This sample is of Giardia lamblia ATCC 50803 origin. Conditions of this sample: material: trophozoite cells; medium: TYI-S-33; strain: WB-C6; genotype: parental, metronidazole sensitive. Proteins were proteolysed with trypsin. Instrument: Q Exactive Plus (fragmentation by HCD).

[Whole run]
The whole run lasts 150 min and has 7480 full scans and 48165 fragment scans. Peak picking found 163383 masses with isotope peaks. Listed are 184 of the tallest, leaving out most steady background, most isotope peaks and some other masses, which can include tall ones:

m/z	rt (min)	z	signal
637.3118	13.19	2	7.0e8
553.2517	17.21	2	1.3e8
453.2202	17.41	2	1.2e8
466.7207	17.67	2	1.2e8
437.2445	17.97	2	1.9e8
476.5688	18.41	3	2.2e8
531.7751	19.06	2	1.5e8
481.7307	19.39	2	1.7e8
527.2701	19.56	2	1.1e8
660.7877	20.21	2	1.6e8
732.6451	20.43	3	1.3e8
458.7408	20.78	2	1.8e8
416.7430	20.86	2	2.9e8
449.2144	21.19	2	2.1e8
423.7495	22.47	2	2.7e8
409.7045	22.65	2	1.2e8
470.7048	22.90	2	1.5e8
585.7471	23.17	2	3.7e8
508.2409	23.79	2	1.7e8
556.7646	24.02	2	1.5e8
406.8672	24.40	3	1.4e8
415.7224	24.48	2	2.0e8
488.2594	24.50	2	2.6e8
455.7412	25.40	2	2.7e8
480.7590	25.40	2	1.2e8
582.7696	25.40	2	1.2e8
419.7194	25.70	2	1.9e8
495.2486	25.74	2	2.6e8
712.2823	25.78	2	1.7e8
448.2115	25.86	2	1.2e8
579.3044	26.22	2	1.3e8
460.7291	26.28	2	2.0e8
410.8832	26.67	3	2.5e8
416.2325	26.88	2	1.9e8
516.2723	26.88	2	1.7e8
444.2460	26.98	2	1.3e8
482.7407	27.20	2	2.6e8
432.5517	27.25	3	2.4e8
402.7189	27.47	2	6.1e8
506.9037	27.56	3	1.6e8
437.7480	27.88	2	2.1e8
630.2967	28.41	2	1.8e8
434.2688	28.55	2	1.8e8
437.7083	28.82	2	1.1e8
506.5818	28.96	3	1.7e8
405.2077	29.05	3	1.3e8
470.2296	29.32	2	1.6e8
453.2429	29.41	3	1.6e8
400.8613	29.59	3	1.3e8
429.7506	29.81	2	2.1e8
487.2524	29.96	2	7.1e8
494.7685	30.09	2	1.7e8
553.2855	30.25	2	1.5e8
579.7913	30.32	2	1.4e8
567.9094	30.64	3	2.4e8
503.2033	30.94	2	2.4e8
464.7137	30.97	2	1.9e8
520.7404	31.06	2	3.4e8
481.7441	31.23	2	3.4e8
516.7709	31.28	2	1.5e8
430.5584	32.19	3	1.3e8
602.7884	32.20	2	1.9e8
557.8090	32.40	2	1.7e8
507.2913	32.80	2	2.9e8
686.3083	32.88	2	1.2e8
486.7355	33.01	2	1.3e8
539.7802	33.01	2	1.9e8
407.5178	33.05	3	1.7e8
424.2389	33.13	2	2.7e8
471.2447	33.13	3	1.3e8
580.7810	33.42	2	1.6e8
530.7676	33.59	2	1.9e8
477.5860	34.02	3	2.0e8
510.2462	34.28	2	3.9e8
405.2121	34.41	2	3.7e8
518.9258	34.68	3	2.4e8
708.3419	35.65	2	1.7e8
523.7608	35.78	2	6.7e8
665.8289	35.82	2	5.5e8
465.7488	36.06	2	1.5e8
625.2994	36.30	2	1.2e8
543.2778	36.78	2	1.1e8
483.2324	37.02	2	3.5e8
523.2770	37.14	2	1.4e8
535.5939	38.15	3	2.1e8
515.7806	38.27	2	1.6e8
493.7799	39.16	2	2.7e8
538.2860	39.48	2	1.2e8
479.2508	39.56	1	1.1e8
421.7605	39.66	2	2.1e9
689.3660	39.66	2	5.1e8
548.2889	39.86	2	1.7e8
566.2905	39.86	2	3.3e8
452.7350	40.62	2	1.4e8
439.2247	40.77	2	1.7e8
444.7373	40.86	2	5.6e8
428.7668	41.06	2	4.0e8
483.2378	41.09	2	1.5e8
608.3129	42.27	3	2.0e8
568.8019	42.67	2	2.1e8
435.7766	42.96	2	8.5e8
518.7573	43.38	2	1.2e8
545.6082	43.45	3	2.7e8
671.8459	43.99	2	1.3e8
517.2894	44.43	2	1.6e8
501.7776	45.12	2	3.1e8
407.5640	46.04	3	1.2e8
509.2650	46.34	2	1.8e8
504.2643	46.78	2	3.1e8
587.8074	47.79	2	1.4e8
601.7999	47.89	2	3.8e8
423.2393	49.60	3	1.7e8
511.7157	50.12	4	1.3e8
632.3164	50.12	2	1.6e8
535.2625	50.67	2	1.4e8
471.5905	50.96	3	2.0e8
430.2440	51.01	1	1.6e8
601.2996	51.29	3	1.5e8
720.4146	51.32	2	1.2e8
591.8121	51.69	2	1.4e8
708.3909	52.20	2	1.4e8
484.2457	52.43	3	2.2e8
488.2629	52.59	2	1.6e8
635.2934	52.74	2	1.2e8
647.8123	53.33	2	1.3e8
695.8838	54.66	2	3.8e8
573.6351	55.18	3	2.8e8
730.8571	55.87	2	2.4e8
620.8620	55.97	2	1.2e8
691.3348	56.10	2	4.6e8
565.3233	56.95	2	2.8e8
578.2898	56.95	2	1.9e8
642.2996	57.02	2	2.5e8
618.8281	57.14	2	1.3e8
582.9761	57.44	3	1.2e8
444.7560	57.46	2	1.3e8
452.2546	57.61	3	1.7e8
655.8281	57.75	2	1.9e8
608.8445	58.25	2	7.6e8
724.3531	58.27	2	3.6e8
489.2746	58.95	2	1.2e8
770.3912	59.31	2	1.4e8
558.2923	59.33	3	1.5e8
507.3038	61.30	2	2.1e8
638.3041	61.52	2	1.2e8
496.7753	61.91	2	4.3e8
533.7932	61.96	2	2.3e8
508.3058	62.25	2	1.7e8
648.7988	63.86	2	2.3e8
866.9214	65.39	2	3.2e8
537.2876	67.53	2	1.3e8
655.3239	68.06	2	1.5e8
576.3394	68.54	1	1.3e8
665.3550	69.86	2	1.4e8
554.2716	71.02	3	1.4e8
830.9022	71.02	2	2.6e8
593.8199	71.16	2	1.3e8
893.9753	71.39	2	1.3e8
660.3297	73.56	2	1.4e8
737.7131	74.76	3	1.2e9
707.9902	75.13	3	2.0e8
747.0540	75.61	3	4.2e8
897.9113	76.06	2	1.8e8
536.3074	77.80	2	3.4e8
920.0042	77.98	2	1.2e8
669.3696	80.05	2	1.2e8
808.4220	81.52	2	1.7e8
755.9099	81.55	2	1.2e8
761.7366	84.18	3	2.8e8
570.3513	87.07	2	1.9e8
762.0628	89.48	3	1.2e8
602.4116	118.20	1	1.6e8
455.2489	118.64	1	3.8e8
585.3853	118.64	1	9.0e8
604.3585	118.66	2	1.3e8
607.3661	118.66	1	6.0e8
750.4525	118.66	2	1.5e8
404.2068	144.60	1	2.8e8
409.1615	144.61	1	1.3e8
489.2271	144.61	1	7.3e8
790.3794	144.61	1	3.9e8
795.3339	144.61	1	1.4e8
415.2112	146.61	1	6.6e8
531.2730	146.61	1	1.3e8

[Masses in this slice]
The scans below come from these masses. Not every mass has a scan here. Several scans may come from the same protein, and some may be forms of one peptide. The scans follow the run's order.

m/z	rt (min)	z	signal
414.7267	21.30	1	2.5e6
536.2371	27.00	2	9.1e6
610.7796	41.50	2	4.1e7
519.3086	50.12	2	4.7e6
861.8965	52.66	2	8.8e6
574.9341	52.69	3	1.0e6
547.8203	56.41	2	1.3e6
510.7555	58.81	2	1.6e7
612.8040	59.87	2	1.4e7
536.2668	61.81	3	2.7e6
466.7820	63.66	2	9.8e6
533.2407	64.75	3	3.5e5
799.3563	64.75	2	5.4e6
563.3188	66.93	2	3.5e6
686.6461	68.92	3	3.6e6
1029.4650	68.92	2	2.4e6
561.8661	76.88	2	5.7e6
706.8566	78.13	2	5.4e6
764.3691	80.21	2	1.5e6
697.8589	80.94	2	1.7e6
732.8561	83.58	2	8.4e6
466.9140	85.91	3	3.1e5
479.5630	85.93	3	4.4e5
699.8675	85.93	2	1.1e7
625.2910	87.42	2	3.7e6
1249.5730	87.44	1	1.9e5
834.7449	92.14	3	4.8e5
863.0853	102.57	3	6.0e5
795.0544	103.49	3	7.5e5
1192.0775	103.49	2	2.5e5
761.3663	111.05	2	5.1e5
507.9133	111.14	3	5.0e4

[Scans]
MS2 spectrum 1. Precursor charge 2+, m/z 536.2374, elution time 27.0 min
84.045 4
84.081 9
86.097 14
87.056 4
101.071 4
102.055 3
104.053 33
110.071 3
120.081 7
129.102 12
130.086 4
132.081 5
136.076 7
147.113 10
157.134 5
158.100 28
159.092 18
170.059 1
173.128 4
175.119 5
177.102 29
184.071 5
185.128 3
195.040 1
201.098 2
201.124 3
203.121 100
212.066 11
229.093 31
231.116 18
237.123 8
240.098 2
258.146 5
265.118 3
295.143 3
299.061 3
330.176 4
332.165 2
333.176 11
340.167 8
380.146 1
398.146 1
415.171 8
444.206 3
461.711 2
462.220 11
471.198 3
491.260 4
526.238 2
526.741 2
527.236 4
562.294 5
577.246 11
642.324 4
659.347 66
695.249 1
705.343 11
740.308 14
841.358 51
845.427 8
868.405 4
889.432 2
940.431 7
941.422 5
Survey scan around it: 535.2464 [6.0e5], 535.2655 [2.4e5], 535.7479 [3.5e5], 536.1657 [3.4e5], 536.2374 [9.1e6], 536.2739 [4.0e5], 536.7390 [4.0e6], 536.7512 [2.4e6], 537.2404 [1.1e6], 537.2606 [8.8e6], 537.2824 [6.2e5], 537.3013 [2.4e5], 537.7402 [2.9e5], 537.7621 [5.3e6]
First choice: MVTYDEGEK
Confidence: almost certain, 99%
What each peak is: 203.12 (a(2)) | 841.36 (y(7)) | 104.05 (immonium M) | 231.12 (b(2)) | 740.31 (y(6)) | 129.10 (y(1)-H2O) | 577.25 (y(5)) | 462.22 (y(4)) | 333.18 (y(3)) | 147.11 (y(1)) | 84.08 (immonium K-NH3) | 237.12 (internal TY-CO) | 136.08 (immonium Y) | 940.43 (y(8)) | 258.15 (y(2)-H2O) | 130.09 (y(1)-NH3) | 84.05 (immonium E-H2O) | 527.24 (precursor-H2O 2+) | 173.13 (internal VT-CO) | 265.12 (internal TY) | 201.12 (internal VT) | 102.06 (immonium E) | 444.21 (y(4)-H2O) | 461.71 (y(8)-H2O 2+) | 332.17 (b(3)) | 380.15 (internal TYD)

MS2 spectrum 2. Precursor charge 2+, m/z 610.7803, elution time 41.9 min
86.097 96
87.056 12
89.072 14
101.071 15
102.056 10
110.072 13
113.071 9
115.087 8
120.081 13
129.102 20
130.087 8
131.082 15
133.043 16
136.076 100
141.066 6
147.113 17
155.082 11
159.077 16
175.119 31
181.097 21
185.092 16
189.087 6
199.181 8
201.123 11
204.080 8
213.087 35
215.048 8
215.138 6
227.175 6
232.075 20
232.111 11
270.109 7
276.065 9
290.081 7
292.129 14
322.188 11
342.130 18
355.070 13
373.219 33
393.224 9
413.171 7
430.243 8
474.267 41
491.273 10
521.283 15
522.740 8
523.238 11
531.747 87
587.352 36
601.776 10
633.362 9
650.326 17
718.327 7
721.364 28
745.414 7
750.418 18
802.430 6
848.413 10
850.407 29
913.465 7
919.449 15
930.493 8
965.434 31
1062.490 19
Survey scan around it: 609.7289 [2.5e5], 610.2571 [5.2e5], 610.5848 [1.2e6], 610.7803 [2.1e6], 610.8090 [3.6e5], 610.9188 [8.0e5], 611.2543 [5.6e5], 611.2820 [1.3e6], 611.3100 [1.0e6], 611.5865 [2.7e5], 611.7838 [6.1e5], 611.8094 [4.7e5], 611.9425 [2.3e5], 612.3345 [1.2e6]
First choice: GTPDEAEQAFR
Confidence: almost certain, 99%
What each peak is: 531.75 (y(9) 2+) | 965.43 (y(8)) | 175.12 (y(1)) | 850.41 (y(7)) | 721.36 (y(6)) | 1062.49 (y(9)) | 342.13 (internal PDE) | 650.33 (y(5)) | 159.08 (b(2)) | 101.07 (immonium Q) | 131.08 (a(2)) | 521.28 (y(4)) | 120.08 (immonium F) | 523.24 (y(9)-NH3 2+) | 322.19 (y(2)) | 601.78 (precursor-H2O 2+) | 102.06 (immonium E) | 393.22 (y(3)) | 522.74 (y(9)-H2O 2+) | 141.07 (b(2)-H2O)

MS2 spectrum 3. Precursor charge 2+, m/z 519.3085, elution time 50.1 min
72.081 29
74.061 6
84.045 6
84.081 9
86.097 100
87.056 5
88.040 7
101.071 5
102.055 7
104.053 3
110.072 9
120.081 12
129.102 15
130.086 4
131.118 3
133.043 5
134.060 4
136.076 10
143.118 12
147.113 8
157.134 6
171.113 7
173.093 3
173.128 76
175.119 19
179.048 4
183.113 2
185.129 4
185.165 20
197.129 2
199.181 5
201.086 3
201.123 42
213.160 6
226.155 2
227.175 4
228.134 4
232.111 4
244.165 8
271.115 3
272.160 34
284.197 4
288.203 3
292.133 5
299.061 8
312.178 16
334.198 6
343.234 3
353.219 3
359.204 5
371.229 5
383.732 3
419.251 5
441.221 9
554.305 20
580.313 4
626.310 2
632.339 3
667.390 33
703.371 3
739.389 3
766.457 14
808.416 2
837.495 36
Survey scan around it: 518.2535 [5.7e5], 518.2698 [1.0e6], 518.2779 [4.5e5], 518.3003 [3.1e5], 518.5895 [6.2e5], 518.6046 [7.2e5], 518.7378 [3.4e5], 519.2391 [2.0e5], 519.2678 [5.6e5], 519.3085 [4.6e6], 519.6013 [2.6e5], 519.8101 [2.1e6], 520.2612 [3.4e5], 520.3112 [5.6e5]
First choice: SIAVLLEHR
Confidence: almost certain, 99%
What each peak is: 86.10 (immonium L/I) | 173.13 (a(2)) | 201.12 (b(2)) | 837.50 (y(7)) | 272.16 (b(3)) | 667.39 (y(5)) | 72.08 (immonium V) | 554.31 (y(4)) | 185.17 (internal VL-CO) | 175.12 (y(1)) | 312.18 (y(2)) | 766.46 (y(6)) | 143.12 (internal AV-CO) | 110.07 (immonium H) | 441.22 (y(3)) | 244.17 (a(3)) | 171.11 (internal AV) | 102.06 (immonium E) | 157.13 (internal IA-CO) | 84.05 (immonium E-H2O) | 334.20 (y(5) 2+) | 213.16 (internal VL) | 419.25 (y(7) 2+) | 371.23 (b(4)) | 199.18 (internal LL-CO) | 185.13 (internal IA) | 227.18 (internal LL) | 284.20 (internal IAV) | 343.23 (a(4)) | 383.73 (y(6) 2+) | 353.22 (b(4)-H2O) | 183.11 (b(2)-H2O)

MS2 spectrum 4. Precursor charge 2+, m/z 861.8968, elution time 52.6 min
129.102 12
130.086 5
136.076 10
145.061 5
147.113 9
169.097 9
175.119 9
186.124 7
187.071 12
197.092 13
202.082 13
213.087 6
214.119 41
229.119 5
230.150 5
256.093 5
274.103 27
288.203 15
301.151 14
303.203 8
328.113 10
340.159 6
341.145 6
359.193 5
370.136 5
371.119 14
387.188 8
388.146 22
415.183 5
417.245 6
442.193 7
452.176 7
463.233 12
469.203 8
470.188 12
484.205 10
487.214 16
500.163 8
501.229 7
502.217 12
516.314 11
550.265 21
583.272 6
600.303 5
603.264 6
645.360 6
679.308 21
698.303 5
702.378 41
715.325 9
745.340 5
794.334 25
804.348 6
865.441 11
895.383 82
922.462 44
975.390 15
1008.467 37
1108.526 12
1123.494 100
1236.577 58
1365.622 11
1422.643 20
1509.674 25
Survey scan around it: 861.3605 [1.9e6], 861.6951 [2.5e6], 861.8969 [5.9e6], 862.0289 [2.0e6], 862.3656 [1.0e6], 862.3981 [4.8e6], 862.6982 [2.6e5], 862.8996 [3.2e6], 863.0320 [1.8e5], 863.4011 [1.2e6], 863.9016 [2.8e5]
First choice: VNSGEIDITDESC(+57.02)GVK
Confidence: almost certain, 99%
What each peak is: 1123.49 (y(10)) | 895.38 (y(8)) | 1236.58 (y(11)) | 214.12 (b(2)) | 1008.47 (y(9)) | 274.10 (internal SGE) | 1509.67 (y(14)) | 794.33 (y(7)) | 388.15 (internal NSGE) | 550.27 (y(5)) | 679.31 (y(6)) | 1422.64 (y(13)) | 487.21 (b(5)) | 301.15 (b(3)) | 202.08 (internal NS) | 197.09 (b(2)-NH3) | 463.23 (y(4)) | 187.07 (internal GE) | 470.19 (b(5)-NH3) | 129.10 (y(1)-H2O) | 1365.62 (y(12)) | 147.11 (y(1)) | 715.33 (b(7)) | 387.19 (internal SGEI) | 469.20 (b(5)-H2O) | 303.20 (y(3)) | 186.12 (a(2)) | 340.16 (b(4)-H2O) | 341.15 (b(4)-NH3) | 583.27 (b(6)-NH3) | 145.06 (internal SG) | 229.12 (internal ID) | 600.30 (b(6)) | 698.30 (b(7)-NH3) | 256.09 (internal SGE-H2O) | 415.18 (internal GEID) | 130.09 (y(1)-NH3)
Probable second peptide in the scan: TKEEDAADDPDDGDGEGYGEVEIR [z=3] - 175.12 (y(1)) | 230.15 (b(2)) | 288.20 (y(2)) | 359.19 (b(3)) | 417.25 (y(3)) | 516.31 (y(4)) | 603.26 (b(5)) | 645.36 (y(5)) | 702.38 (y(6)) | 745.34 (b(7)) | 865.44 (y(7)) | 922.46 (y(8)) | 975.39 (b(9)) | 1108.53 (y(10))

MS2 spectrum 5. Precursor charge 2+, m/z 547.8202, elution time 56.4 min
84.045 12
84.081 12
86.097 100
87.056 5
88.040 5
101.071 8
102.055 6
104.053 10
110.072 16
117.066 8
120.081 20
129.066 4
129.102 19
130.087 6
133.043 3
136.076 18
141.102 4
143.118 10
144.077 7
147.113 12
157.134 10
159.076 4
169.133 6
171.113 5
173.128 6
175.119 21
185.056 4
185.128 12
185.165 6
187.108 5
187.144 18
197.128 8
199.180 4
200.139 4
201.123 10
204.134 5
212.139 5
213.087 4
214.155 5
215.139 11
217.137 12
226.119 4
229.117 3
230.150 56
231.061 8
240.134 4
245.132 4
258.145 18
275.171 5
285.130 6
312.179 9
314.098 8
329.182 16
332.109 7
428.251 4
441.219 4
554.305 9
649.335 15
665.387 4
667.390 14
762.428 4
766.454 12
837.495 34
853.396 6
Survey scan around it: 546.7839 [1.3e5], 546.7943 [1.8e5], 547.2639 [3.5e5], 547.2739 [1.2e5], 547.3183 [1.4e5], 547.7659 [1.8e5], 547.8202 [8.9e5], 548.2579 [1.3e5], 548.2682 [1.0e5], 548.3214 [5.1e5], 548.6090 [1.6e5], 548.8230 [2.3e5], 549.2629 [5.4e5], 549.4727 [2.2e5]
Compared with scan 3, the neutral mass is about 57.02 Da heavier. The peaks in common include scan 3's y(1), y(2), y(3), y(4), y(5), y(6) and y(7). Moved by the same mass: that scan's b(2) to 258.15, b(3) to 329.18, b(4) to 428.25.
First choice: (+57.02)-SIAVLLEHR
Confidence: more likely than not, 65%
What each peak is: 86.10 (immonium L/I) | 230.15 (a(2)) | 837.50 (y(7)) | 175.12 (y(1)) | 258.15 (b(2)) | 329.18 (b(3)) | 110.07 (immonium H) | 667.39 (y(5)) | 84.05 (immonium E-H2O) | 766.45 (y(6)) | 185.13 (internal IA) | 143.12 (internal AV-CO) | 157.13 (internal IA-CO) | 554.31 (y(4)) | 312.18 (y(2)) | 117.07 (a(1)) | 102.06 (immonium E) | 171.11 (internal AV) | 441.22 (y(3)) | 240.13 (b(2)-H2O) | 428.25 (b(4))

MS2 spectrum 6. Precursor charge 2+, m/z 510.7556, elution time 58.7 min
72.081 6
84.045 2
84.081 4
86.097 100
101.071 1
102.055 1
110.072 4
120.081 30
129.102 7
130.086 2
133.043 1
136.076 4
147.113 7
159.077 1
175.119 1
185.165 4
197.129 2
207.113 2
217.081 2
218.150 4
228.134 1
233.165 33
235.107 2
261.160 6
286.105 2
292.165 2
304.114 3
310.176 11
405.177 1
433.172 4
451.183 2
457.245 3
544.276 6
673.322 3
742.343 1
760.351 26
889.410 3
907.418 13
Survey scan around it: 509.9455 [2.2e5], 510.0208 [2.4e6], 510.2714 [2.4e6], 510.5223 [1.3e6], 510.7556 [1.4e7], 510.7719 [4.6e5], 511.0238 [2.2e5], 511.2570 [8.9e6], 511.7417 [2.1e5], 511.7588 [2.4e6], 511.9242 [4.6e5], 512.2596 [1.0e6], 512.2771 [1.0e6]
First choice: IFSESFYK
Confidence: almost certain, 99%
What each peak is: 86.10 (immonium L/I) | 233.17 (a(2)) | 120.08 (immonium F) | 760.35 (y(6)) | 907.42 (y(7)) | 310.18 (y(2)) | 129.10 (y(1)-H2O) | 147.11 (y(1)) | 544.28 (y(4)) | 261.16 (b(2)) | 84.08 (immonium K-NH3) | 136.08 (immonium Y) | 889.41 (y(7)-H2O) | 457.25 (y(3)) | 304.11 (internal SES) | 673.32 (y(5)) | 217.08 (internal SE) | 286.11 (internal SES-H2O) | 451.18 (internal FSES) | 235.11 (internal FS) | 130.09 (y(1)-NH3) | 292.17 (y(2)-H2O) | 207.11 (internal FS-CO) | 84.05 (immonium E-H2O) | 742.34 (y(6)-H2O) | 102.06 (immonium E)

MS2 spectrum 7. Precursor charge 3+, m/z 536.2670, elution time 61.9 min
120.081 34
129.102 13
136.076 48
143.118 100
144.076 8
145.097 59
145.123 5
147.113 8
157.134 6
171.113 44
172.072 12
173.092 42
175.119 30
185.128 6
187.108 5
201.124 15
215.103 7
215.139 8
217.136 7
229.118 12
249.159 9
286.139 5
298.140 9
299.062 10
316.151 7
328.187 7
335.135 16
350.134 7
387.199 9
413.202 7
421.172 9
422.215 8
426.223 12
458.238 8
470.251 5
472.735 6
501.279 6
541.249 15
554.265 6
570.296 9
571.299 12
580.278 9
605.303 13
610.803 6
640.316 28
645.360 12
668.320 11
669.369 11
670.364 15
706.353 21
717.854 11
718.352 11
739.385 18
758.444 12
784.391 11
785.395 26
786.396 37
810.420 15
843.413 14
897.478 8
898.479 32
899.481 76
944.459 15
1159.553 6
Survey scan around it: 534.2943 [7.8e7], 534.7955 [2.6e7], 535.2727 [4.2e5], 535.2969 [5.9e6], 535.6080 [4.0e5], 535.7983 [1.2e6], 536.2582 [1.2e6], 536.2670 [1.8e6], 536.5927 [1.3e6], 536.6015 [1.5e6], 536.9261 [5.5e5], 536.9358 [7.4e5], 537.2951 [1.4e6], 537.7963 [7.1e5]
First choice: TAVDLYTHTFAPDR
Confidence: almost certain, 99%
What each peak is: 145.10 (a(2)) | 136.08 (immonium Y) | 173.09 (b(2)) | 120.08 (immonium F) | 175.12 (y(1)) | 706.35 (y(6)) | 944.46 (y(8)) | 843.41 (y(7)) | 605.30 (y(5)) | 668.32 (y(11) 2+) | 718.35 (y(12) 2+ 13C) | 717.85 (y(12) 2+) | 387.20 (y(3)) | 458.24 (y(4)) | 413.20 (y(7)-H2O 2+) | 328.19 (internal VDL) | 610.80 (b(11) 2+) | 472.74 (y(8) 2+) | 554.27 (y(9) 2+) | 286.14 (internal AVD)

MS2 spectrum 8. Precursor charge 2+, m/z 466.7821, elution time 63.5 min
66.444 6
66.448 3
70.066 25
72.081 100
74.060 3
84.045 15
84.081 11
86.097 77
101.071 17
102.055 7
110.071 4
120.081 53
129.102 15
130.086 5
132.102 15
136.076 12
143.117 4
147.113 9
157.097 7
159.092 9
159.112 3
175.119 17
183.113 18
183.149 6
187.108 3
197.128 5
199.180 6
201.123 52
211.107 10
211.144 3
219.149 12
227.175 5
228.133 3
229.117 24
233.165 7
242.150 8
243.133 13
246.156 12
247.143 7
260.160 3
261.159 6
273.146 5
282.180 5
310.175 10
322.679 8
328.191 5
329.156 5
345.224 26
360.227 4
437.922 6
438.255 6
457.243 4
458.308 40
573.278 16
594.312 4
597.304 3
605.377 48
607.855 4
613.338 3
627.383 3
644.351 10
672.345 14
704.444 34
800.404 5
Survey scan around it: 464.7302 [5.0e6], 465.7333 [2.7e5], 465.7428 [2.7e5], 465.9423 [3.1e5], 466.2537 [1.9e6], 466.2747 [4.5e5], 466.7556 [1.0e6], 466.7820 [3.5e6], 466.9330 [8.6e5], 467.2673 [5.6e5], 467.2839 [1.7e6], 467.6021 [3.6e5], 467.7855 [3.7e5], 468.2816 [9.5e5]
First choice: EVVFLVAR
Confidence: almost certain, 99%
What each peak is: 72.08 (immonium V) | 86.10 (immonium L/I) | 120.08 (immonium F) | 201.12 (a(2)) | 605.38 (y(5)) | 458.31 (y(4)) | 704.44 (y(6)) | 345.22 (y(3)) | 229.12 (b(2)) | 175.12 (y(1)) | 84.05 (immonium E-H2O) | 219.15 (internal VF-CO) | 246.16 (y(2)) | 310.18 (b(3)-H2O) | 211.11 (b(2)-H2O) | 102.06 (a(1)) | 233.17 (internal FL-CO) | 247.14 (internal VF) | 261.16 (internal FL) | 457.24 (b(4)-H2O) | 360.23 (internal VFL)

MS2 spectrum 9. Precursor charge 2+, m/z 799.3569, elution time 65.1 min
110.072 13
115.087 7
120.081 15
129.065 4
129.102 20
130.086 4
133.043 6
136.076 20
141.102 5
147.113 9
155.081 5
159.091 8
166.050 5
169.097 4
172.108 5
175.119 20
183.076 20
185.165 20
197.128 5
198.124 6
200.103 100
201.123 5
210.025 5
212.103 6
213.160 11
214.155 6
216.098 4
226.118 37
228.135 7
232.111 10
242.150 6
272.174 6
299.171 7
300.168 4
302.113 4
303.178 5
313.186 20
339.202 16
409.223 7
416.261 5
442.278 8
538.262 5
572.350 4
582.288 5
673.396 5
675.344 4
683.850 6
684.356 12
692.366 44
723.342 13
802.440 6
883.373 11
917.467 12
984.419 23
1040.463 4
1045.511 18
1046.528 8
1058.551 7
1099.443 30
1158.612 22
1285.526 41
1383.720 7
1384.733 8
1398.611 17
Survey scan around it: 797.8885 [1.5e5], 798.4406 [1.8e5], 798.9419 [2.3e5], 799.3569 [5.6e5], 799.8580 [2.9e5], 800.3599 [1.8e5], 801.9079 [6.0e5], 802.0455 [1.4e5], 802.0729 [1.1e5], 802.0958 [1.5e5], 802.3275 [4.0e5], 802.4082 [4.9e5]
First choice: AQIWDTC(+57.02)GQESFR
Confidence: almost certain, 99%
What each peak is: 200.10 (b(2)) | 1285.53 (y(10)) | 1099.44 (y(9)) | 984.42 (y(8)) | 183.08 (b(2)-NH3) | 313.19 (b(3)) | 175.12 (y(1)) | 1398.61 (y(11)) | 120.08 (immonium F) | 723.34 (y(6)) | 883.37 (y(7)) | 159.09 (immonium W) | 409.22 (y(3)) | 242.15 (internal QI) | 133.04 (immonium C(cam)) | 272.17 (internal IW-CO) | 214.16 (internal QI-CO) | 172.11 (a(2)) | 538.26 (y(4)) | 300.17 (internal IW) | 302.11 (internal WD)

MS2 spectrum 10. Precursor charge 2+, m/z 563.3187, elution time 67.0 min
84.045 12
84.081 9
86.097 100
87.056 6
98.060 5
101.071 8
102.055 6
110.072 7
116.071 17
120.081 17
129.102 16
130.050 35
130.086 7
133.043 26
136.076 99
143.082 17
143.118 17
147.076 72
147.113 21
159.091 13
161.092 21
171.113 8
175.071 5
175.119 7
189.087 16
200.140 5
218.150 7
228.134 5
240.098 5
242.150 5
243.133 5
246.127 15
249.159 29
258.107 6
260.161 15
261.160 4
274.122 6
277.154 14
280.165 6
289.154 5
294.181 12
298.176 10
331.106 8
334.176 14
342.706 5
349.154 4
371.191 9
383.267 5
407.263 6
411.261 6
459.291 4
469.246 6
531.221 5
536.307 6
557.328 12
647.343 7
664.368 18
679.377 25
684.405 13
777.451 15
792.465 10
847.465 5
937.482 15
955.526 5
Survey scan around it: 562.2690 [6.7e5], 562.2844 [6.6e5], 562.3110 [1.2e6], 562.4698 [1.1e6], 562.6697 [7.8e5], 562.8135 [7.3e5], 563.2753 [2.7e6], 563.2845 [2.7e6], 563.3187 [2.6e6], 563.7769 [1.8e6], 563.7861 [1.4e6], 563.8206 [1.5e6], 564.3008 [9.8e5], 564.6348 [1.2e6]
First choice: GLYLGYGAIAK
Confidence: almost certain, 99%
What each peak is: 86.10 (immonium L/I) | 136.08 (immonium Y) | 679.38 (y(7)) | 147.11 (y(1)) | 143.12 (a(2)) | 129.10 (y(1)-H2O) | 334.18 (b(3)) | 792.47 (y(8)) | 84.08 (immonium K-NH3) | 171.11 (b(2)) | 130.09 (y(1)-NH3) | 218.15 (y(2)) | 242.15 (internal GAI) | 200.14 (y(2)-H2O) | 955.53 (y(9)) | 459.29 (y(5))

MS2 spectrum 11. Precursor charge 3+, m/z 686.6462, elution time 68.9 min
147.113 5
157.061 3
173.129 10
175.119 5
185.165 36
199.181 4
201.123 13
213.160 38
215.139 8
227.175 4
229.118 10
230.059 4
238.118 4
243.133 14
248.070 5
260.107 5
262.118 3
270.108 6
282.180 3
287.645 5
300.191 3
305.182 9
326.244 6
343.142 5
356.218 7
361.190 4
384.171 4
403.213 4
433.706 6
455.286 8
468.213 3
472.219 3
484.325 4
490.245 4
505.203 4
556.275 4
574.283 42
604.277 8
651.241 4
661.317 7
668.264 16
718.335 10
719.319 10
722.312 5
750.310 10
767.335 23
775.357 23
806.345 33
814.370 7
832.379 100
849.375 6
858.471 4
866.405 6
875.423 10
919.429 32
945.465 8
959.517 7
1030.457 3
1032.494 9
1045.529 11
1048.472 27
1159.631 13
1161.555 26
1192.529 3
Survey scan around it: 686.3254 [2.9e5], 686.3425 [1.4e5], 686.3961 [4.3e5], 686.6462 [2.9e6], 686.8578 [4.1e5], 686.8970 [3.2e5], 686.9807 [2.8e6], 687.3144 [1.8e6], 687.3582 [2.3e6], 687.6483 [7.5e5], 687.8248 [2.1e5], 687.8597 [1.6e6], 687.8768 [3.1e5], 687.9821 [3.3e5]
First choice: YDQNFVVC(+57.02)SIGGGSPGDSAK
Confidence: almost certain, 99%
What each peak is: 832.38 (y(10)) | 574.28 (y(6)) | 775.36 (y(9)) | 767.34 (b(6)) | 668.26 (b(5)) | 201.12 (y(2)-NH3) | 750.31 (b(6)-NH3) | 718.34 (y(8)) | 1032.49 (y(12)) | 305.18 (y(3)) | 945.47 (y(11)) | 661.32 (y(7)) | 814.37 (y(10)-H2O) | 270.11 (internal PGD) | 866.41 (b(7)) | 849.38 (b(7)-NH3) | 287.65 (y(6) 2+) | 248.07 (internal C(+57.02)S) | 260.11 (internal VC(+57.02)) | 147.11 (y(1)) | 505.20 (internal DQNF) | 556.28 (y(6)-H2O) | 361.19 (internal NFV) | 230.06 (internal C(+57.02)S-H2O) | 651.24 (b(5)-NH3) | 262.12 (internal NF) | 1192.53 (y(13))

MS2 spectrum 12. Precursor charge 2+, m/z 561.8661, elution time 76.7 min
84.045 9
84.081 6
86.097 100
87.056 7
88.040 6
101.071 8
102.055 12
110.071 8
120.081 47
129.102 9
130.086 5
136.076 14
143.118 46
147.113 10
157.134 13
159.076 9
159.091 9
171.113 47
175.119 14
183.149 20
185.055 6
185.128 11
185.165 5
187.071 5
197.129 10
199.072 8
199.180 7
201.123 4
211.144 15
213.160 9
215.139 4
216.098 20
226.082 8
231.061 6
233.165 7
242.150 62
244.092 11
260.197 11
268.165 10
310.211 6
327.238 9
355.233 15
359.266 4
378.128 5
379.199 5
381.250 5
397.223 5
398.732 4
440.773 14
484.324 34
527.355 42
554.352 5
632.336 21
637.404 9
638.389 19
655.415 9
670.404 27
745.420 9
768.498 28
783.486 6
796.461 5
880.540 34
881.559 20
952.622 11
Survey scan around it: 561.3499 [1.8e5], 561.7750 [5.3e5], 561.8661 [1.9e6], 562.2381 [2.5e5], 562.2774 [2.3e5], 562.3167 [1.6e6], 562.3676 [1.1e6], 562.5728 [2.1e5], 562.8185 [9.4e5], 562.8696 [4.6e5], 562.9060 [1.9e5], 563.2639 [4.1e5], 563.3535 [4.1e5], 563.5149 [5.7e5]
First choice: GLALLQPAVLK
Confidence: almost certain, 99%
What each peak is: 86.10 (immonium L/I) | 242.15 (b(3)) | 171.11 (b(2)) | 143.12 (a(2)) | 527.36 (y(5)) | 768.50 (y(7)) | 638.39 (y(6)-NH3) | 355.23 (b(4)) | 157.13 (internal LA-CO) | 952.62 (y(9)) | 185.13 (internal LA) | 260.20 (y(2)) | 147.11 (y(1)) | 268.17 (internal PAV) | 129.10 (y(1)-H2O) | 213.16 (internal VL) | 655.42 (y(6)) | 327.24 (a(4)) | 84.05 (immonium Q-NH3) | 101.07 (immonium Q) | 84.08 (immonium K-NH3) | 185.17 (internal VL-CO) | 381.25 (internal PAVL) | 130.09 (y(1)-NH3) | 359.27 (y(3))
Probable second peptide in the scan: NEPLWPVIR [z=2] - 175.12 (y(1)) | 244.09 (b(2)) | 484.32 (y(4)) | 670.40 (y(5)) | 783.49 (y(6)) | 880.54 (y(7))

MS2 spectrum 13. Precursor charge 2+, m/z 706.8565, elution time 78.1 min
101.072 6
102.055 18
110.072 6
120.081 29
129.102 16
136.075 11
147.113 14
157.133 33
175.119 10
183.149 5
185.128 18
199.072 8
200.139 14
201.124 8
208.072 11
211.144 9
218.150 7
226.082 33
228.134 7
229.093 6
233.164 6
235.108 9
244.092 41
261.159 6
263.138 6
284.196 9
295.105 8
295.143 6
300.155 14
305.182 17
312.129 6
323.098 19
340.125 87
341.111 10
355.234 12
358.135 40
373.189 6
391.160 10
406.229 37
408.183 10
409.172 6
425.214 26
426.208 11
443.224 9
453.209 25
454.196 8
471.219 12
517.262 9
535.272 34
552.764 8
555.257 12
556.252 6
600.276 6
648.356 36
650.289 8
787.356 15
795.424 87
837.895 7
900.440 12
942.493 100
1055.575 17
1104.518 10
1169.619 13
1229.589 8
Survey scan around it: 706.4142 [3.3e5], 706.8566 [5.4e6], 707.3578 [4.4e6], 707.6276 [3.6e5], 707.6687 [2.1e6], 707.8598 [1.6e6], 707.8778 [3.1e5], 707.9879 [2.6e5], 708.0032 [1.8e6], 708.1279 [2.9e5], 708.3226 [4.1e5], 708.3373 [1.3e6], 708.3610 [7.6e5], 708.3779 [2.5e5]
First choice: ENNLFFIETSAK
Confidence: almost certain, 99%
What each peak is: 942.49 (y(8)) | 340.13 (b(3)-H2O) | 795.42 (y(7)) | 244.09 (b(2)) | 358.14 (b(3)) | 406.23 (y(4)) | 648.36 (y(6)) | 535.27 (y(5)) | 226.08 (b(2)-H2O) | 120.08 (immonium F) | 453.21 (b(4)-H2O) | 102.06 (a(1)) | 1055.58 (y(9)) | 305.18 (y(3)) | 129.10 (y(1)-H2O) | 147.11 (y(1)) | 200.14 (y(2)-H2O) | 1169.62 (y(10)) | 471.22 (b(4)) | 341.11 (b(3)-NH3) | 443.22 (a(4)) | 517.26 (y(5)-H2O) | 454.20 (b(4)-NH3) | 201.12 (y(2)-NH3) | 228.13 (internal NL) | 218.15 (y(2)) | 261.16 (internal LF) | 229.09 (internal NN) | 295.14 (internal FF) | 600.28 (b(5)-H2O) | 233.16 (internal LF-CO)

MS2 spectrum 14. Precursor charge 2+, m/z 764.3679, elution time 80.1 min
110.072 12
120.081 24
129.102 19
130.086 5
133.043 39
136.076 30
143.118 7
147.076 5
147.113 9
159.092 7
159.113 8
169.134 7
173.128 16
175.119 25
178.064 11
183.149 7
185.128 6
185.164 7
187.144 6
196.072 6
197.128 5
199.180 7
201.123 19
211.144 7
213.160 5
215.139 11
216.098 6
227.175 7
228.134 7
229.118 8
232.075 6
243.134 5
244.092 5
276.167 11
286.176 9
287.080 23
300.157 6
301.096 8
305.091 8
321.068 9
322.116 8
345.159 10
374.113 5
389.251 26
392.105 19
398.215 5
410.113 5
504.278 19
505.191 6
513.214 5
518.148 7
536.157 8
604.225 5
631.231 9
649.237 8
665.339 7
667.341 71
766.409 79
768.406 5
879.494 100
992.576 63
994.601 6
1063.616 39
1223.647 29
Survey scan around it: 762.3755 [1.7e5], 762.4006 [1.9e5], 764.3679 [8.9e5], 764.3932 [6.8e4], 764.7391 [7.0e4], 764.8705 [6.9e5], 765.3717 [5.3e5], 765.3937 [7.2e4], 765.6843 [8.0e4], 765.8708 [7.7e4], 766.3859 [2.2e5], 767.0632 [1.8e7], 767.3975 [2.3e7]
First choice: GSC(+57.02)C(+57.02)ALLVYDITR
Confidence: almost certain, 99%
What each peak is: 879.49 (y(7)) | 766.41 (y(6)) | 667.34 (y(5)) | 992.58 (y(8)) | 133.04 (immonium C(cam)) | 1063.62 (y(9)) | 136.08 (immonium Y) | 1223.65 (y(10)) | 389.25 (y(3)) | 175.12 (y(1)) | 287.08 (b(3)-H2O) | 201.12 (internal DI-CO) | 504.28 (y(4)) | 392.11 (internal C(+57.02)C(+57.02)A) | 276.17 (y(2)) | 215.14 (internal IT) | 345.16 (internal C(+57.02)AL) | 631.23 (b(6)-H2O) | 321.07 (internal C(+57.02)C(+57.02)) | 536.16 (b(5)) | 229.12 (internal DI) | 649.24 (b(6)) | 305.09 (b(3)) | 227.18 (internal LL) | 518.15 (b(5)-H2O) | 199.18 (internal LL-CO) | 185.16 (internal LV-CO) | 185.13 (internal AL) | 187.14 (internal IT-CO) | 232.08 (internal C(+57.02)A) | 505.19 (internal C(+57.02)C(+57.02)AL) | 197.13 (internal IT-H2O) | 213.16 (internal LV)

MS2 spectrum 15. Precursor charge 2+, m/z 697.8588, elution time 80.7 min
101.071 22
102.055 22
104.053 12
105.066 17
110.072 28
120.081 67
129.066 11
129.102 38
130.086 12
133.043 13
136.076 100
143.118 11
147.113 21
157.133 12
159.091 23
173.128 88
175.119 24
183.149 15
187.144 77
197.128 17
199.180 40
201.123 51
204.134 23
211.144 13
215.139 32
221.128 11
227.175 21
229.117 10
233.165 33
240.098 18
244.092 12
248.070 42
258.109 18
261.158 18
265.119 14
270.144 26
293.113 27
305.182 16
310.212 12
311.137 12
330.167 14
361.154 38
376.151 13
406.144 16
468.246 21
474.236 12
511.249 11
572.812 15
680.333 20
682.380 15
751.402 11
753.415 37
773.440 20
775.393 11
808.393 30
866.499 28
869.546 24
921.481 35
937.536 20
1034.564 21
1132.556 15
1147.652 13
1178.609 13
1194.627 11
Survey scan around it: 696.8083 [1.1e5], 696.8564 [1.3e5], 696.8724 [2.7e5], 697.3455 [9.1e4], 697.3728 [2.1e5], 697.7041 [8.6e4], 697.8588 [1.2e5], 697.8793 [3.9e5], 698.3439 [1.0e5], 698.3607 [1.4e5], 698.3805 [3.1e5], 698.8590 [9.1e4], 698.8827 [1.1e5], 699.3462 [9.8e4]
First choice: SC(+57.02)LLLQFTEQR
Confidence: almost certain, 99%
What each peak is: 120.08 (immonium F) | 248.07 (b(2)) | 361.15 (b(3)) | 921.48 (y(7)) | 808.39 (y(6)) | 175.12 (y(1)) | 101.07 (immonium Q) | 102.06 (immonium E) | 1034.56 (y(8)) | 680.33 (y(5)) | 1147.65 (y(9)) | 133.04 (immonium C(cam)) | 474.24 (b(4))

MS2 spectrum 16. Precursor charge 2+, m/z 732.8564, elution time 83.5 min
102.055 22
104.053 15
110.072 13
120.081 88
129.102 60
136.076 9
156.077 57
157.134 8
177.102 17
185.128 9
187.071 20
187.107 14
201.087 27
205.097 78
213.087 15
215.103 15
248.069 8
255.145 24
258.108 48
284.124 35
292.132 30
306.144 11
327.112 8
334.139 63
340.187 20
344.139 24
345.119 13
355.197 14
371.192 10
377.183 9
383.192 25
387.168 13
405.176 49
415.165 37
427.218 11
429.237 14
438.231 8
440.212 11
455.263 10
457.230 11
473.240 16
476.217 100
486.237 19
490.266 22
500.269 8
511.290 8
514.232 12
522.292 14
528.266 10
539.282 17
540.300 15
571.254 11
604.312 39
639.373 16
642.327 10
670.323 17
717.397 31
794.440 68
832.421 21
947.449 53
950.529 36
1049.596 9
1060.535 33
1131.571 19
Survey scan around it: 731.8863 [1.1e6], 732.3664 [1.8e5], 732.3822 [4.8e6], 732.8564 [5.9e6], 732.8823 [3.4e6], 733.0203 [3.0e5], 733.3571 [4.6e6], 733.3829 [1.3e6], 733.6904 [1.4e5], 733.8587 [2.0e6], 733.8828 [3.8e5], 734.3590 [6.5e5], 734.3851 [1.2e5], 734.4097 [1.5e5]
First choice: FGEALDDLKPSC(+57.02)L
Confidence: almost certain, 99%
What each peak is: 476.22 (y(4)) | 120.08 (immonium F) | 205.10 (b(2)) | 334.14 (b(3)) | 947.45 (y(8)) | 405.18 (b(4)) | 258.11 (internal GEA) | 604.31 (y(5)) | 1060.54 (y(9)) | 717.40 (y(6)) | 292.13 (y(2)) | 201.09 (internal EA) | 102.06 (immonium E) | 832.42 (y(7)) | 187.07 (internal GE) | 1131.57 (y(10)) | 177.10 (a(2)) | 387.17 (b(4)-H2O) | 306.14 (a(3)) | 457.23 (internal LDDL) | 371.19 (internal GEAL) | 377.18 (a(4)) | 185.13 (internal AL) | 157.13 (internal AL-CO) | 248.07 (internal SC(+57.02))

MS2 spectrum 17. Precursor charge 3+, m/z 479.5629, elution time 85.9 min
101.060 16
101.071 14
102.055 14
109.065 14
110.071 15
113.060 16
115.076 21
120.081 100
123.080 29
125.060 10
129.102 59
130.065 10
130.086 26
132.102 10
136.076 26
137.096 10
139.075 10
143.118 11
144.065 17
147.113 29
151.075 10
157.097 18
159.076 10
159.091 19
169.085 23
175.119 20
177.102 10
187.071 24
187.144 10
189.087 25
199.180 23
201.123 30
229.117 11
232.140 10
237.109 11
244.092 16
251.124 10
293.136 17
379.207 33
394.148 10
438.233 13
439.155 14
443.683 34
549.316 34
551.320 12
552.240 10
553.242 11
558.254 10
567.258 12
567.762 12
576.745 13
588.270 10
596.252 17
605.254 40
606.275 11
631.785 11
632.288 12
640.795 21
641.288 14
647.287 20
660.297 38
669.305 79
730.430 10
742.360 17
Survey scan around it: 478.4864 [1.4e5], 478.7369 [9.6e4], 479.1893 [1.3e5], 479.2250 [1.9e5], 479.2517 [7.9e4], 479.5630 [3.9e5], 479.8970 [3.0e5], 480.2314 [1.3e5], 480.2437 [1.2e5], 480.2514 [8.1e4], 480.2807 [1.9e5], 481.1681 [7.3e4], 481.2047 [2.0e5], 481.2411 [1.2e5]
First choice: VGFSGTLADIGFSK with a calcium ion in place of two protons (+37.947 Da) (unlocalised)
Confidence: about even, 40%
What each peak is: 120.08 (immonium F) | 669.31 (y(13) 2+) | 129.10 (a(2)) | 660.30 (y(13)-H2O 2+) | 147.11 (y(1)) | 130.09 (y(1)-NH3) | 640.80 (y(12) 2+) | 157.10 (b(2)) | 438.23 (y(4)) | 567.76 (y(11) 2+ 13C) | 567.26 (y(11) 2+) | 551.32 (y(5)) | 632.29 (y(12)-NH3 2+) | 631.79 (y(12)-H2O 2+) | 558.25 (y(11)-H2O 2+)

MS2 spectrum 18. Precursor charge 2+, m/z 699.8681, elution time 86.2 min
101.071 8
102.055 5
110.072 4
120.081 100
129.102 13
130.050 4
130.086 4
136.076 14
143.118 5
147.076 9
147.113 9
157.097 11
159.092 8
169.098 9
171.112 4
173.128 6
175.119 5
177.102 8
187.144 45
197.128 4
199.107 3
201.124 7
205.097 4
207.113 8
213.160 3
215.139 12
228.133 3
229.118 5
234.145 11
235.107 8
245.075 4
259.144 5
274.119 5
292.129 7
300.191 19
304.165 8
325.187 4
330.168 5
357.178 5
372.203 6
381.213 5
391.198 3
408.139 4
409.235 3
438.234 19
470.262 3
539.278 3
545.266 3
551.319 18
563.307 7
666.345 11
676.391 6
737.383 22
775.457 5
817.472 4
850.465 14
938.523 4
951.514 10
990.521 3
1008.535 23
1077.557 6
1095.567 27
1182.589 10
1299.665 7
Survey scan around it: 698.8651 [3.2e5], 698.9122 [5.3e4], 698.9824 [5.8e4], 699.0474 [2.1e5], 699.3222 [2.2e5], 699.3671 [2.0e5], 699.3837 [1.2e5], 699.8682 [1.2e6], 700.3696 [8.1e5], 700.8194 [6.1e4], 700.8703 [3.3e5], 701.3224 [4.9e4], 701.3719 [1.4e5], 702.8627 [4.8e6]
First choice: VGFSGTLADIGFSK
Confidence: almost certain, 99%
What each peak is: 120.08 (immonium F) | 1095.57 (y(11)) | 1008.54 (y(10)) | 737.38 (y(7)) | 438.23 (y(4)) | 551.32 (y(5)) | 850.47 (y(8)) | 129.10 (a(2)) | 234.15 (y(2)) | 157.10 (b(2)) | 666.35 (y(6)) | 951.51 (y(9)) | 147.11 (y(1)) | 177.10 (internal GF-CO) | 304.17 (b(3)) | 235.11 (internal FS) | 207.11 (internal FS-CO) | 1299.67 (y(13)) | 292.13 (internal GFS) | 201.12 (internal DI-CO) | 1077.56 (y(11)-H2O) | 143.12 (internal IG-CO) | 381.21 (y(3)) | 229.12 (internal DI) | 357.18 (internal ADIG) | 274.12 (internal GFS-H2O) | 171.11 (internal IG) | 130.09 (y(1)-NH3) | 205.10 (internal GF) | 539.28 (y(11)-H2O 2+) | 391.20 (b(4)) | 990.52 (y(10)-H2O)
Probable second peptide in the scan: TLDEYVLSTLDK [z=2] - 215.14 (b(2)) | 330.17 (b(3)) | 563.31 (y(5)) | 676.39 (y(6)) | 775.46 (y(7)) | 938.52 (y(8)) | 1182.59 (y(10))

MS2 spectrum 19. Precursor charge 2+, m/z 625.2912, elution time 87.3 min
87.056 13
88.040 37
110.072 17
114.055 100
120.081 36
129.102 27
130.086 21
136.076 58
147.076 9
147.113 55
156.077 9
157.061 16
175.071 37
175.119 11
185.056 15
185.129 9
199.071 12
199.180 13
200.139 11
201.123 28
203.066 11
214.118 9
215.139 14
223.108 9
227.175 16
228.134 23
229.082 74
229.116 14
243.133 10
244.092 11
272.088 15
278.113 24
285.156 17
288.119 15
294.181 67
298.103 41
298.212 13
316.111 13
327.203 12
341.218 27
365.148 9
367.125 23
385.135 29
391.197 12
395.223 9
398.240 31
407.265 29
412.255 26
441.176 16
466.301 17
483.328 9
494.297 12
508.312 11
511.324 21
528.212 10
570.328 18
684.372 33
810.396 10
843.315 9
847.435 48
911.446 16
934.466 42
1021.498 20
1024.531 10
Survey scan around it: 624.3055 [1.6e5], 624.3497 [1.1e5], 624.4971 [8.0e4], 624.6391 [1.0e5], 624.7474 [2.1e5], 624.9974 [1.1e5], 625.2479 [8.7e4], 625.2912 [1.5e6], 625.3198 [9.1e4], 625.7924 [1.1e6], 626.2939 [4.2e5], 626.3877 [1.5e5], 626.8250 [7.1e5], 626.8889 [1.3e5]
First choice: (+42.01)-ADSSYNYLFK
Confidence: almost certain, 99%
What each peak is: 114.06 (b(1)) | 229.08 (b(2)) | 294.18 (y(2)) | 136.08 (immonium Y) | 147.11 (y(1)) | 847.44 (y(6)) | 934.47 (y(7)) | 298.10 (b(3)-H2O) | 175.07 (internal SS) | 88.04 (immonium D) | 120.08 (immonium F) | 684.37 (y(5)) | 407.27 (y(3)) | 385.14 (b(4)-H2O) | 129.10 (y(1)-H2O) | 278.11 (internal YN) | 130.09 (y(1)-NH3) | 1021.50 (y(8)) | 570.33 (y(4)) | 441.18 (internal YNY) | 157.06 (internal SS-H2O) | 185.06 (internal DS-H2O) | 288.12 (a(3)) | 316.11 (b(3)) | 87.06 (immonium N) | 391.20 (internal NYL) | 203.07 (internal DS) | 528.21 (internal SYNY) | 843.32 (b(7)) | 147.08 (internal SS-CO) | 365.15 (internal SYN)

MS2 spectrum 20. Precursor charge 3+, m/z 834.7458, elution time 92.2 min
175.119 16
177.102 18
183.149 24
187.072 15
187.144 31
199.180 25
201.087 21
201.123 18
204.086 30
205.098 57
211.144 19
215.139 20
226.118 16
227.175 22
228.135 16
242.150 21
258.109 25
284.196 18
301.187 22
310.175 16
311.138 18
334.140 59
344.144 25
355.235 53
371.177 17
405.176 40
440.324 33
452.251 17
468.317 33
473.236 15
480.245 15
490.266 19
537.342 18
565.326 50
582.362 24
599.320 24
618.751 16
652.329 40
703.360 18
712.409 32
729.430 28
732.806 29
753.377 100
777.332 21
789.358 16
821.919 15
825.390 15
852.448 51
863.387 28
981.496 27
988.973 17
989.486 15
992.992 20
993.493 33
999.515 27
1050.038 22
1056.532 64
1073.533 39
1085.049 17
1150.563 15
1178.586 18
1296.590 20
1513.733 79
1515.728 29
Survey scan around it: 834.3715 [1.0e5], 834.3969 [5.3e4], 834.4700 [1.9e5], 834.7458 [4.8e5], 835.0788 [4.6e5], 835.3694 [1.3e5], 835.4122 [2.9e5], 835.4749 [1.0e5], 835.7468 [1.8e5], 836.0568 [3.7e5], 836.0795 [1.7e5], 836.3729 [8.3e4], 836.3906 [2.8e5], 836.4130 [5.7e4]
Compared with scan 16, the neutral mass is about 1037.52 Da heavier. Shared peaks include that scan's b(2), b(3) and b(4). Shifted by that mass: scan 16's y(4) to 1513.73 (y(14) here).
First choice: FGEALDDLKPSC(+57.02)LGFVTSPSAYK
Confidence: almost certain, 99%
What each peak is: 753.38 (y(7)) | 1513.73 (y(14)) | 1056.53 (y(10)) | 334.14 (b(3)) | 205.10 (b(2)) | 852.45 (y(8)) | 652.33 (y(6)) | 405.18 (b(4)) | 993.49 (y(18) 2+ 13C) | 999.52 (y(9)) | 981.50 (y(9)-H2O) | 258.11 (internal GEA) | 344.14 (internal LDD) | 992.99 (y(18) 2+) | 177.10 (a(2)) | 1085.05 (y(20) 2+) | 310.18 (y(2)) | 989.49 (b(9))

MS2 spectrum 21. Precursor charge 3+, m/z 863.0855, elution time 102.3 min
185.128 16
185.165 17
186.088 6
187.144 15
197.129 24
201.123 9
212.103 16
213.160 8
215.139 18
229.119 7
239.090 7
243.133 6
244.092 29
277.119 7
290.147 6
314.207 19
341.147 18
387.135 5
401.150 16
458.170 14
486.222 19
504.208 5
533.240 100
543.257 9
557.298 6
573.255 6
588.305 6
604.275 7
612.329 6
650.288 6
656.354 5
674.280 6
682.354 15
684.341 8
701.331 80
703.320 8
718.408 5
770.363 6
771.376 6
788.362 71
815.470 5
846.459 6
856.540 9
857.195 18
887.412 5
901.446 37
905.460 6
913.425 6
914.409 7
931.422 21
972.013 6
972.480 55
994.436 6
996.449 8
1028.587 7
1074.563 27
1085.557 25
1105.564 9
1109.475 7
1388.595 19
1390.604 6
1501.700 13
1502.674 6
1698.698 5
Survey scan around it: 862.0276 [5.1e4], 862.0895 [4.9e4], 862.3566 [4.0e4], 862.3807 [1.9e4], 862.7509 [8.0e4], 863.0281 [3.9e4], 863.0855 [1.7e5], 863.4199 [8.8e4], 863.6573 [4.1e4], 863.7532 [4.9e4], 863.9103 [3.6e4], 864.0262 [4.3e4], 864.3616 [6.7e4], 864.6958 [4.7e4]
First choice: LVEATWAC(+57.02)PGMDGLIALSPAPC(+57.02)EK isolated at M+1
Confidence: highly likely, 90%
What each peak is: 533.24 (y(4)) | 701.33 (y(6)) | 788.36 (y(7)) | 972.48 (y(9)) | 901.45 (y(8)) | 1085.56 (y(10)) | 931.42 (b(8)) | 314.21 (a(3)) | 1388.60 (b(13)) | 185.17 (a(2)) | 185.13 (internal IA) | 401.15 (internal PGMD) | 682.35 (b(6)-H2O) | 458.17 (internal APC(+57.02)E) | 1501.70 (b(14)) | 201.12 (internal LS) | 213.16 (b(2)) | 604.28 (y(5)) | 229.12 (internal VE) | 913.43 (b(8)-H2O) | 771.38 (y(15)-NH3 2+) | 387.14 (internal PC(+57.02)E)

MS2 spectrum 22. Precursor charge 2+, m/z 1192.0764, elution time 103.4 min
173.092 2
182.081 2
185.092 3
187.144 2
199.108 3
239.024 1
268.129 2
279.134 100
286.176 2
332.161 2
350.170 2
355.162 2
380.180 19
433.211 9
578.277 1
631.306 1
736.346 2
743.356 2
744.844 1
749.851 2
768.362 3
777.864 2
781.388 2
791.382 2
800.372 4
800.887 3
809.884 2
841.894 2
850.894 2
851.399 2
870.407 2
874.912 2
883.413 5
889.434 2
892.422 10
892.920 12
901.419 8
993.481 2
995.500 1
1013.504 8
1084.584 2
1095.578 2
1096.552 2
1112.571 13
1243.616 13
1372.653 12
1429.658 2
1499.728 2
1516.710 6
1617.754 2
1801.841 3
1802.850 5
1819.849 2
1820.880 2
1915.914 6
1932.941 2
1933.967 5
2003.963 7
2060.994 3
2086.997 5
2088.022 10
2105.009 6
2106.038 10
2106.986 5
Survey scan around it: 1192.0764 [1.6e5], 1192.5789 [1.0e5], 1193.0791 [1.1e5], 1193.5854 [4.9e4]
First choice: FTTIDALNHVMEGSTTTIATPY
Confidence: almost certain, 99%
What each peak is: 279.13 (y(2)) | 380.18 (y(3)) | 1243.62 (b(11)) | 1112.57 (b(10)) | 1372.65 (b(12)) | 2088.02 (b(20)-NH3) | 433.21 (y(4)-H2O) | 901.42 (b(17)-H2O 2+) | 1013.50 (b(9)) | 2003.96 (b(19)) | 1915.91 (b(18)-NH3) | 2105.01 (b(20)) | 1516.71 (b(14)) | 2087.00 (b(20)-H2O) | 1802.85 (b(17)-NH3) | 800.37 (b(15)-H2O 2+) | 199.11 (internal TP) | 1801.84 (b(17)-H2O) | 1932.94 (b(18)) | 182.08 (y(1)) | 173.09 (internal AT) | 851.40 (b(16)-NH3 2+) | 1819.85 (b(17)) | 1617.75 (b(15)) | 350.17 (b(3)) | 749.85 (b(14)-H2O 2+) | 332.16 (b(3)-H2O) | 993.48 (y(10)-H2O) | 1429.66 (b(13)) | 850.89 (b(16)-H2O 2+) | 286.18 (internal TIA) | 995.50 (b(9)-H2O) | 631.31 (b(6)-H2O) | 578.28 (b(5))

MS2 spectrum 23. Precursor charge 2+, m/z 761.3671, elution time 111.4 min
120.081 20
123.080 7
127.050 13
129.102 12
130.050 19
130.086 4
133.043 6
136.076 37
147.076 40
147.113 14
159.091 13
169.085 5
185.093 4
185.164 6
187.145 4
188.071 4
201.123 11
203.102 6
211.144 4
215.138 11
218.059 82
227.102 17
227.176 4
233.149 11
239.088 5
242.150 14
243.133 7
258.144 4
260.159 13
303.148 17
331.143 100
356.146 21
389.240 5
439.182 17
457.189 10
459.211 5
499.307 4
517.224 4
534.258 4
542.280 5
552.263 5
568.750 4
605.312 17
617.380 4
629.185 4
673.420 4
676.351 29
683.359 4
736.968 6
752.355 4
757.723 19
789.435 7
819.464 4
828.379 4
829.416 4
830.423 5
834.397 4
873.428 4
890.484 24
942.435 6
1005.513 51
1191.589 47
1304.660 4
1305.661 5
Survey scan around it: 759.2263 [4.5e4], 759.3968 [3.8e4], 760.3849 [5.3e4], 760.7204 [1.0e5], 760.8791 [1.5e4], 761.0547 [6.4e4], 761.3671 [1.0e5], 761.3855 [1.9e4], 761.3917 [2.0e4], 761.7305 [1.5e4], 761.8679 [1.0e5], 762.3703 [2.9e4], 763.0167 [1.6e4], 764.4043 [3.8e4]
First choice: C(+57.02)GLWDTIASELEK
Confidence: almost certain, 99%
What each peak is: 331.14 (b(3)) | 218.06 (b(2)) | 1005.51 (y(9)) | 1191.59 (y(10)) | 676.35 (y(6)) | 890.48 (y(8)) | 605.31 (y(5)) | 303.15 (a(3)) | 147.11 (y(1)) | 159.09 (immonium W) | 129.10 (y(1)-H2O) | 215.14 (internal TI) | 789.44 (y(7)) | 243.13 (internal EL) | 133.04 (a(1)) | 389.24 (y(3)) | 459.21 (internal SELE) | 187.15 (internal TI-CO) | 517.22 (b(4)) | 258.14 (y(2)-H2O) | 130.09 (y(1)-NH3) | 752.36 (precursor-H2O 2+)

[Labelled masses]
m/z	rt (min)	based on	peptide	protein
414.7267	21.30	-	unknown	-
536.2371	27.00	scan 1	MVTYDEGEK	Rab2a (E2RU17)
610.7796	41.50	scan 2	GTPDEAEQAFR	Alcohol dehydrogenase 3 (E2RTP3)
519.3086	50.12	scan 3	SIAVLLEHR	Alcohol dehydrogenase 3 (E2RTP3)
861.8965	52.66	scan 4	VNSGEIDITDESC(+57.02)GVK	Rab2a (E2RU17)
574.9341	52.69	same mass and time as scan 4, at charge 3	VNSGEIDITDESC(+57.02)GVK	Rab2a (E2RU17)
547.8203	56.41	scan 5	(+57.02)-SIAVLLEHR (uncertain)	Alcohol dehydrogenase 3 (E2RTP3), if the peptide is right
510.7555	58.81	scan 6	IFSESFYK	Alcohol dehydrogenase 3 (E2RTP3)
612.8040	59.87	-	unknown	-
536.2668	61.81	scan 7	TAVDLYTHTFAPDR	Alcohol dehydrogenase 3 (E2RTP3)
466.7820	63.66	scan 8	EVVFLVAR	Alcohol dehydrogenase 3 (E2RTP3)
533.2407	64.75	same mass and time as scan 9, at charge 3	AQIWDTC(+57.02)GQESFR	Rab2a (E2RU17)
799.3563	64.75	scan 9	AQIWDTC(+57.02)GQESFR	Rab2a (E2RU17)
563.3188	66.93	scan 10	GLYLGYGAIAK	Alcohol dehydrogenase 3 (E2RTP3)
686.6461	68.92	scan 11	YDQNFVVC(+57.02)SIGGGSPGDSAK	Alcohol dehydrogenase 3 (E2RTP3)
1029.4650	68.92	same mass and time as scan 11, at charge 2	YDQNFVVC(+57.02)SIGGGSPGDSAK	Alcohol dehydrogenase 3 (E2RTP3)
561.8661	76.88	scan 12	GLALLQPAVLK	Alcohol dehydrogenase 3 (E2RTP3)
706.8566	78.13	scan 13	ENNLFFIETSAK	Rab2a (E2RU17)
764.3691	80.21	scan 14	GSC(+57.02)C(+57.02)ALLVYDITR	Rab2a (E2RU17)
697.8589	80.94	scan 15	SC(+57.02)LLLQFTEQR	Rab2a (E2RU17)
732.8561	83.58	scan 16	FGEALDDLKPSC(+57.02)L	Alcohol dehydrogenase 3 (E2RTP3)
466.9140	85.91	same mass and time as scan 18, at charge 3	VGFSGTLADIGFSK	Alcohol dehydrogenase 3 (E2RTP3)
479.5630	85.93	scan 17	VGFSGTLADIGFSK and a calcium ion in place of two protons (+37.947 Da), position not fixed by the fragments (only a guess)	Alcohol dehydrogenase 3 (E2RTP3), if the peptide is right
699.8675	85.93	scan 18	VGFSGTLADIGFSK	Alcohol dehydrogenase 3 (E2RTP3)
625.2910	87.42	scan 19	(+42.01)-ADSSYNYLFK	Rab2a (E2RU17)
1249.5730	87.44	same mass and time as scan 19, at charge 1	(+42.01)-ADSSYNYLFK	Rab2a (E2RU17)
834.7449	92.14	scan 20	FGEALDDLKPSC(+57.02)LGFVTSPSAYK	Alcohol dehydrogenase 3 (E2RTP3)
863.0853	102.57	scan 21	LVEATWAC(+57.02)PGMDGLIALSPAPC(+57.02)EK isolated at M+1	Alcohol dehydrogenase 3 (E2RTP3)
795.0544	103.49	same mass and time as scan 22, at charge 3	FTTIDALNHVMEGSTTTIATPY	Alcohol dehydrogenase 3 (E2RTP3)
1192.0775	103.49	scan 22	FTTIDALNHVMEGSTTTIATPY	Alcohol dehydrogenase 3 (E2RTP3)
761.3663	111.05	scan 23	C(+57.02)GLWDTIASELEK	Alcohol dehydrogenase 3 (E2RTP3)
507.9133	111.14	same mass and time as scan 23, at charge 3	C(+57.02)GLWDTIASELEK	Alcohol dehydrogenase 3 (E2RTP3)

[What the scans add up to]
- Scans 1, 4, 9, 13, 14, 15 and 19: 7 peptides of Rab2a (GL50803_0015567, E2RU17). These scans cover residues 2-11, 23-33, 60-72, 81-93, 131-139, 143-154 and 174-189 of its 214 residues.
- Scans 2, 3, 6, 7, 8, 10, 11, 12, 16, 18, 20, 21, 22 and 23: 14 peptides of Alcohol dehydrogenase 3 (GL50803_003593, E2RTP3). These scans cover residues 23-56, 58-70, 101-129, 132-145, 209-230, 237-244, 300-310, 333-343, 352-365, 371-394 and 400-407 of its 407 residues. Scans 5 and 17 may belong here too.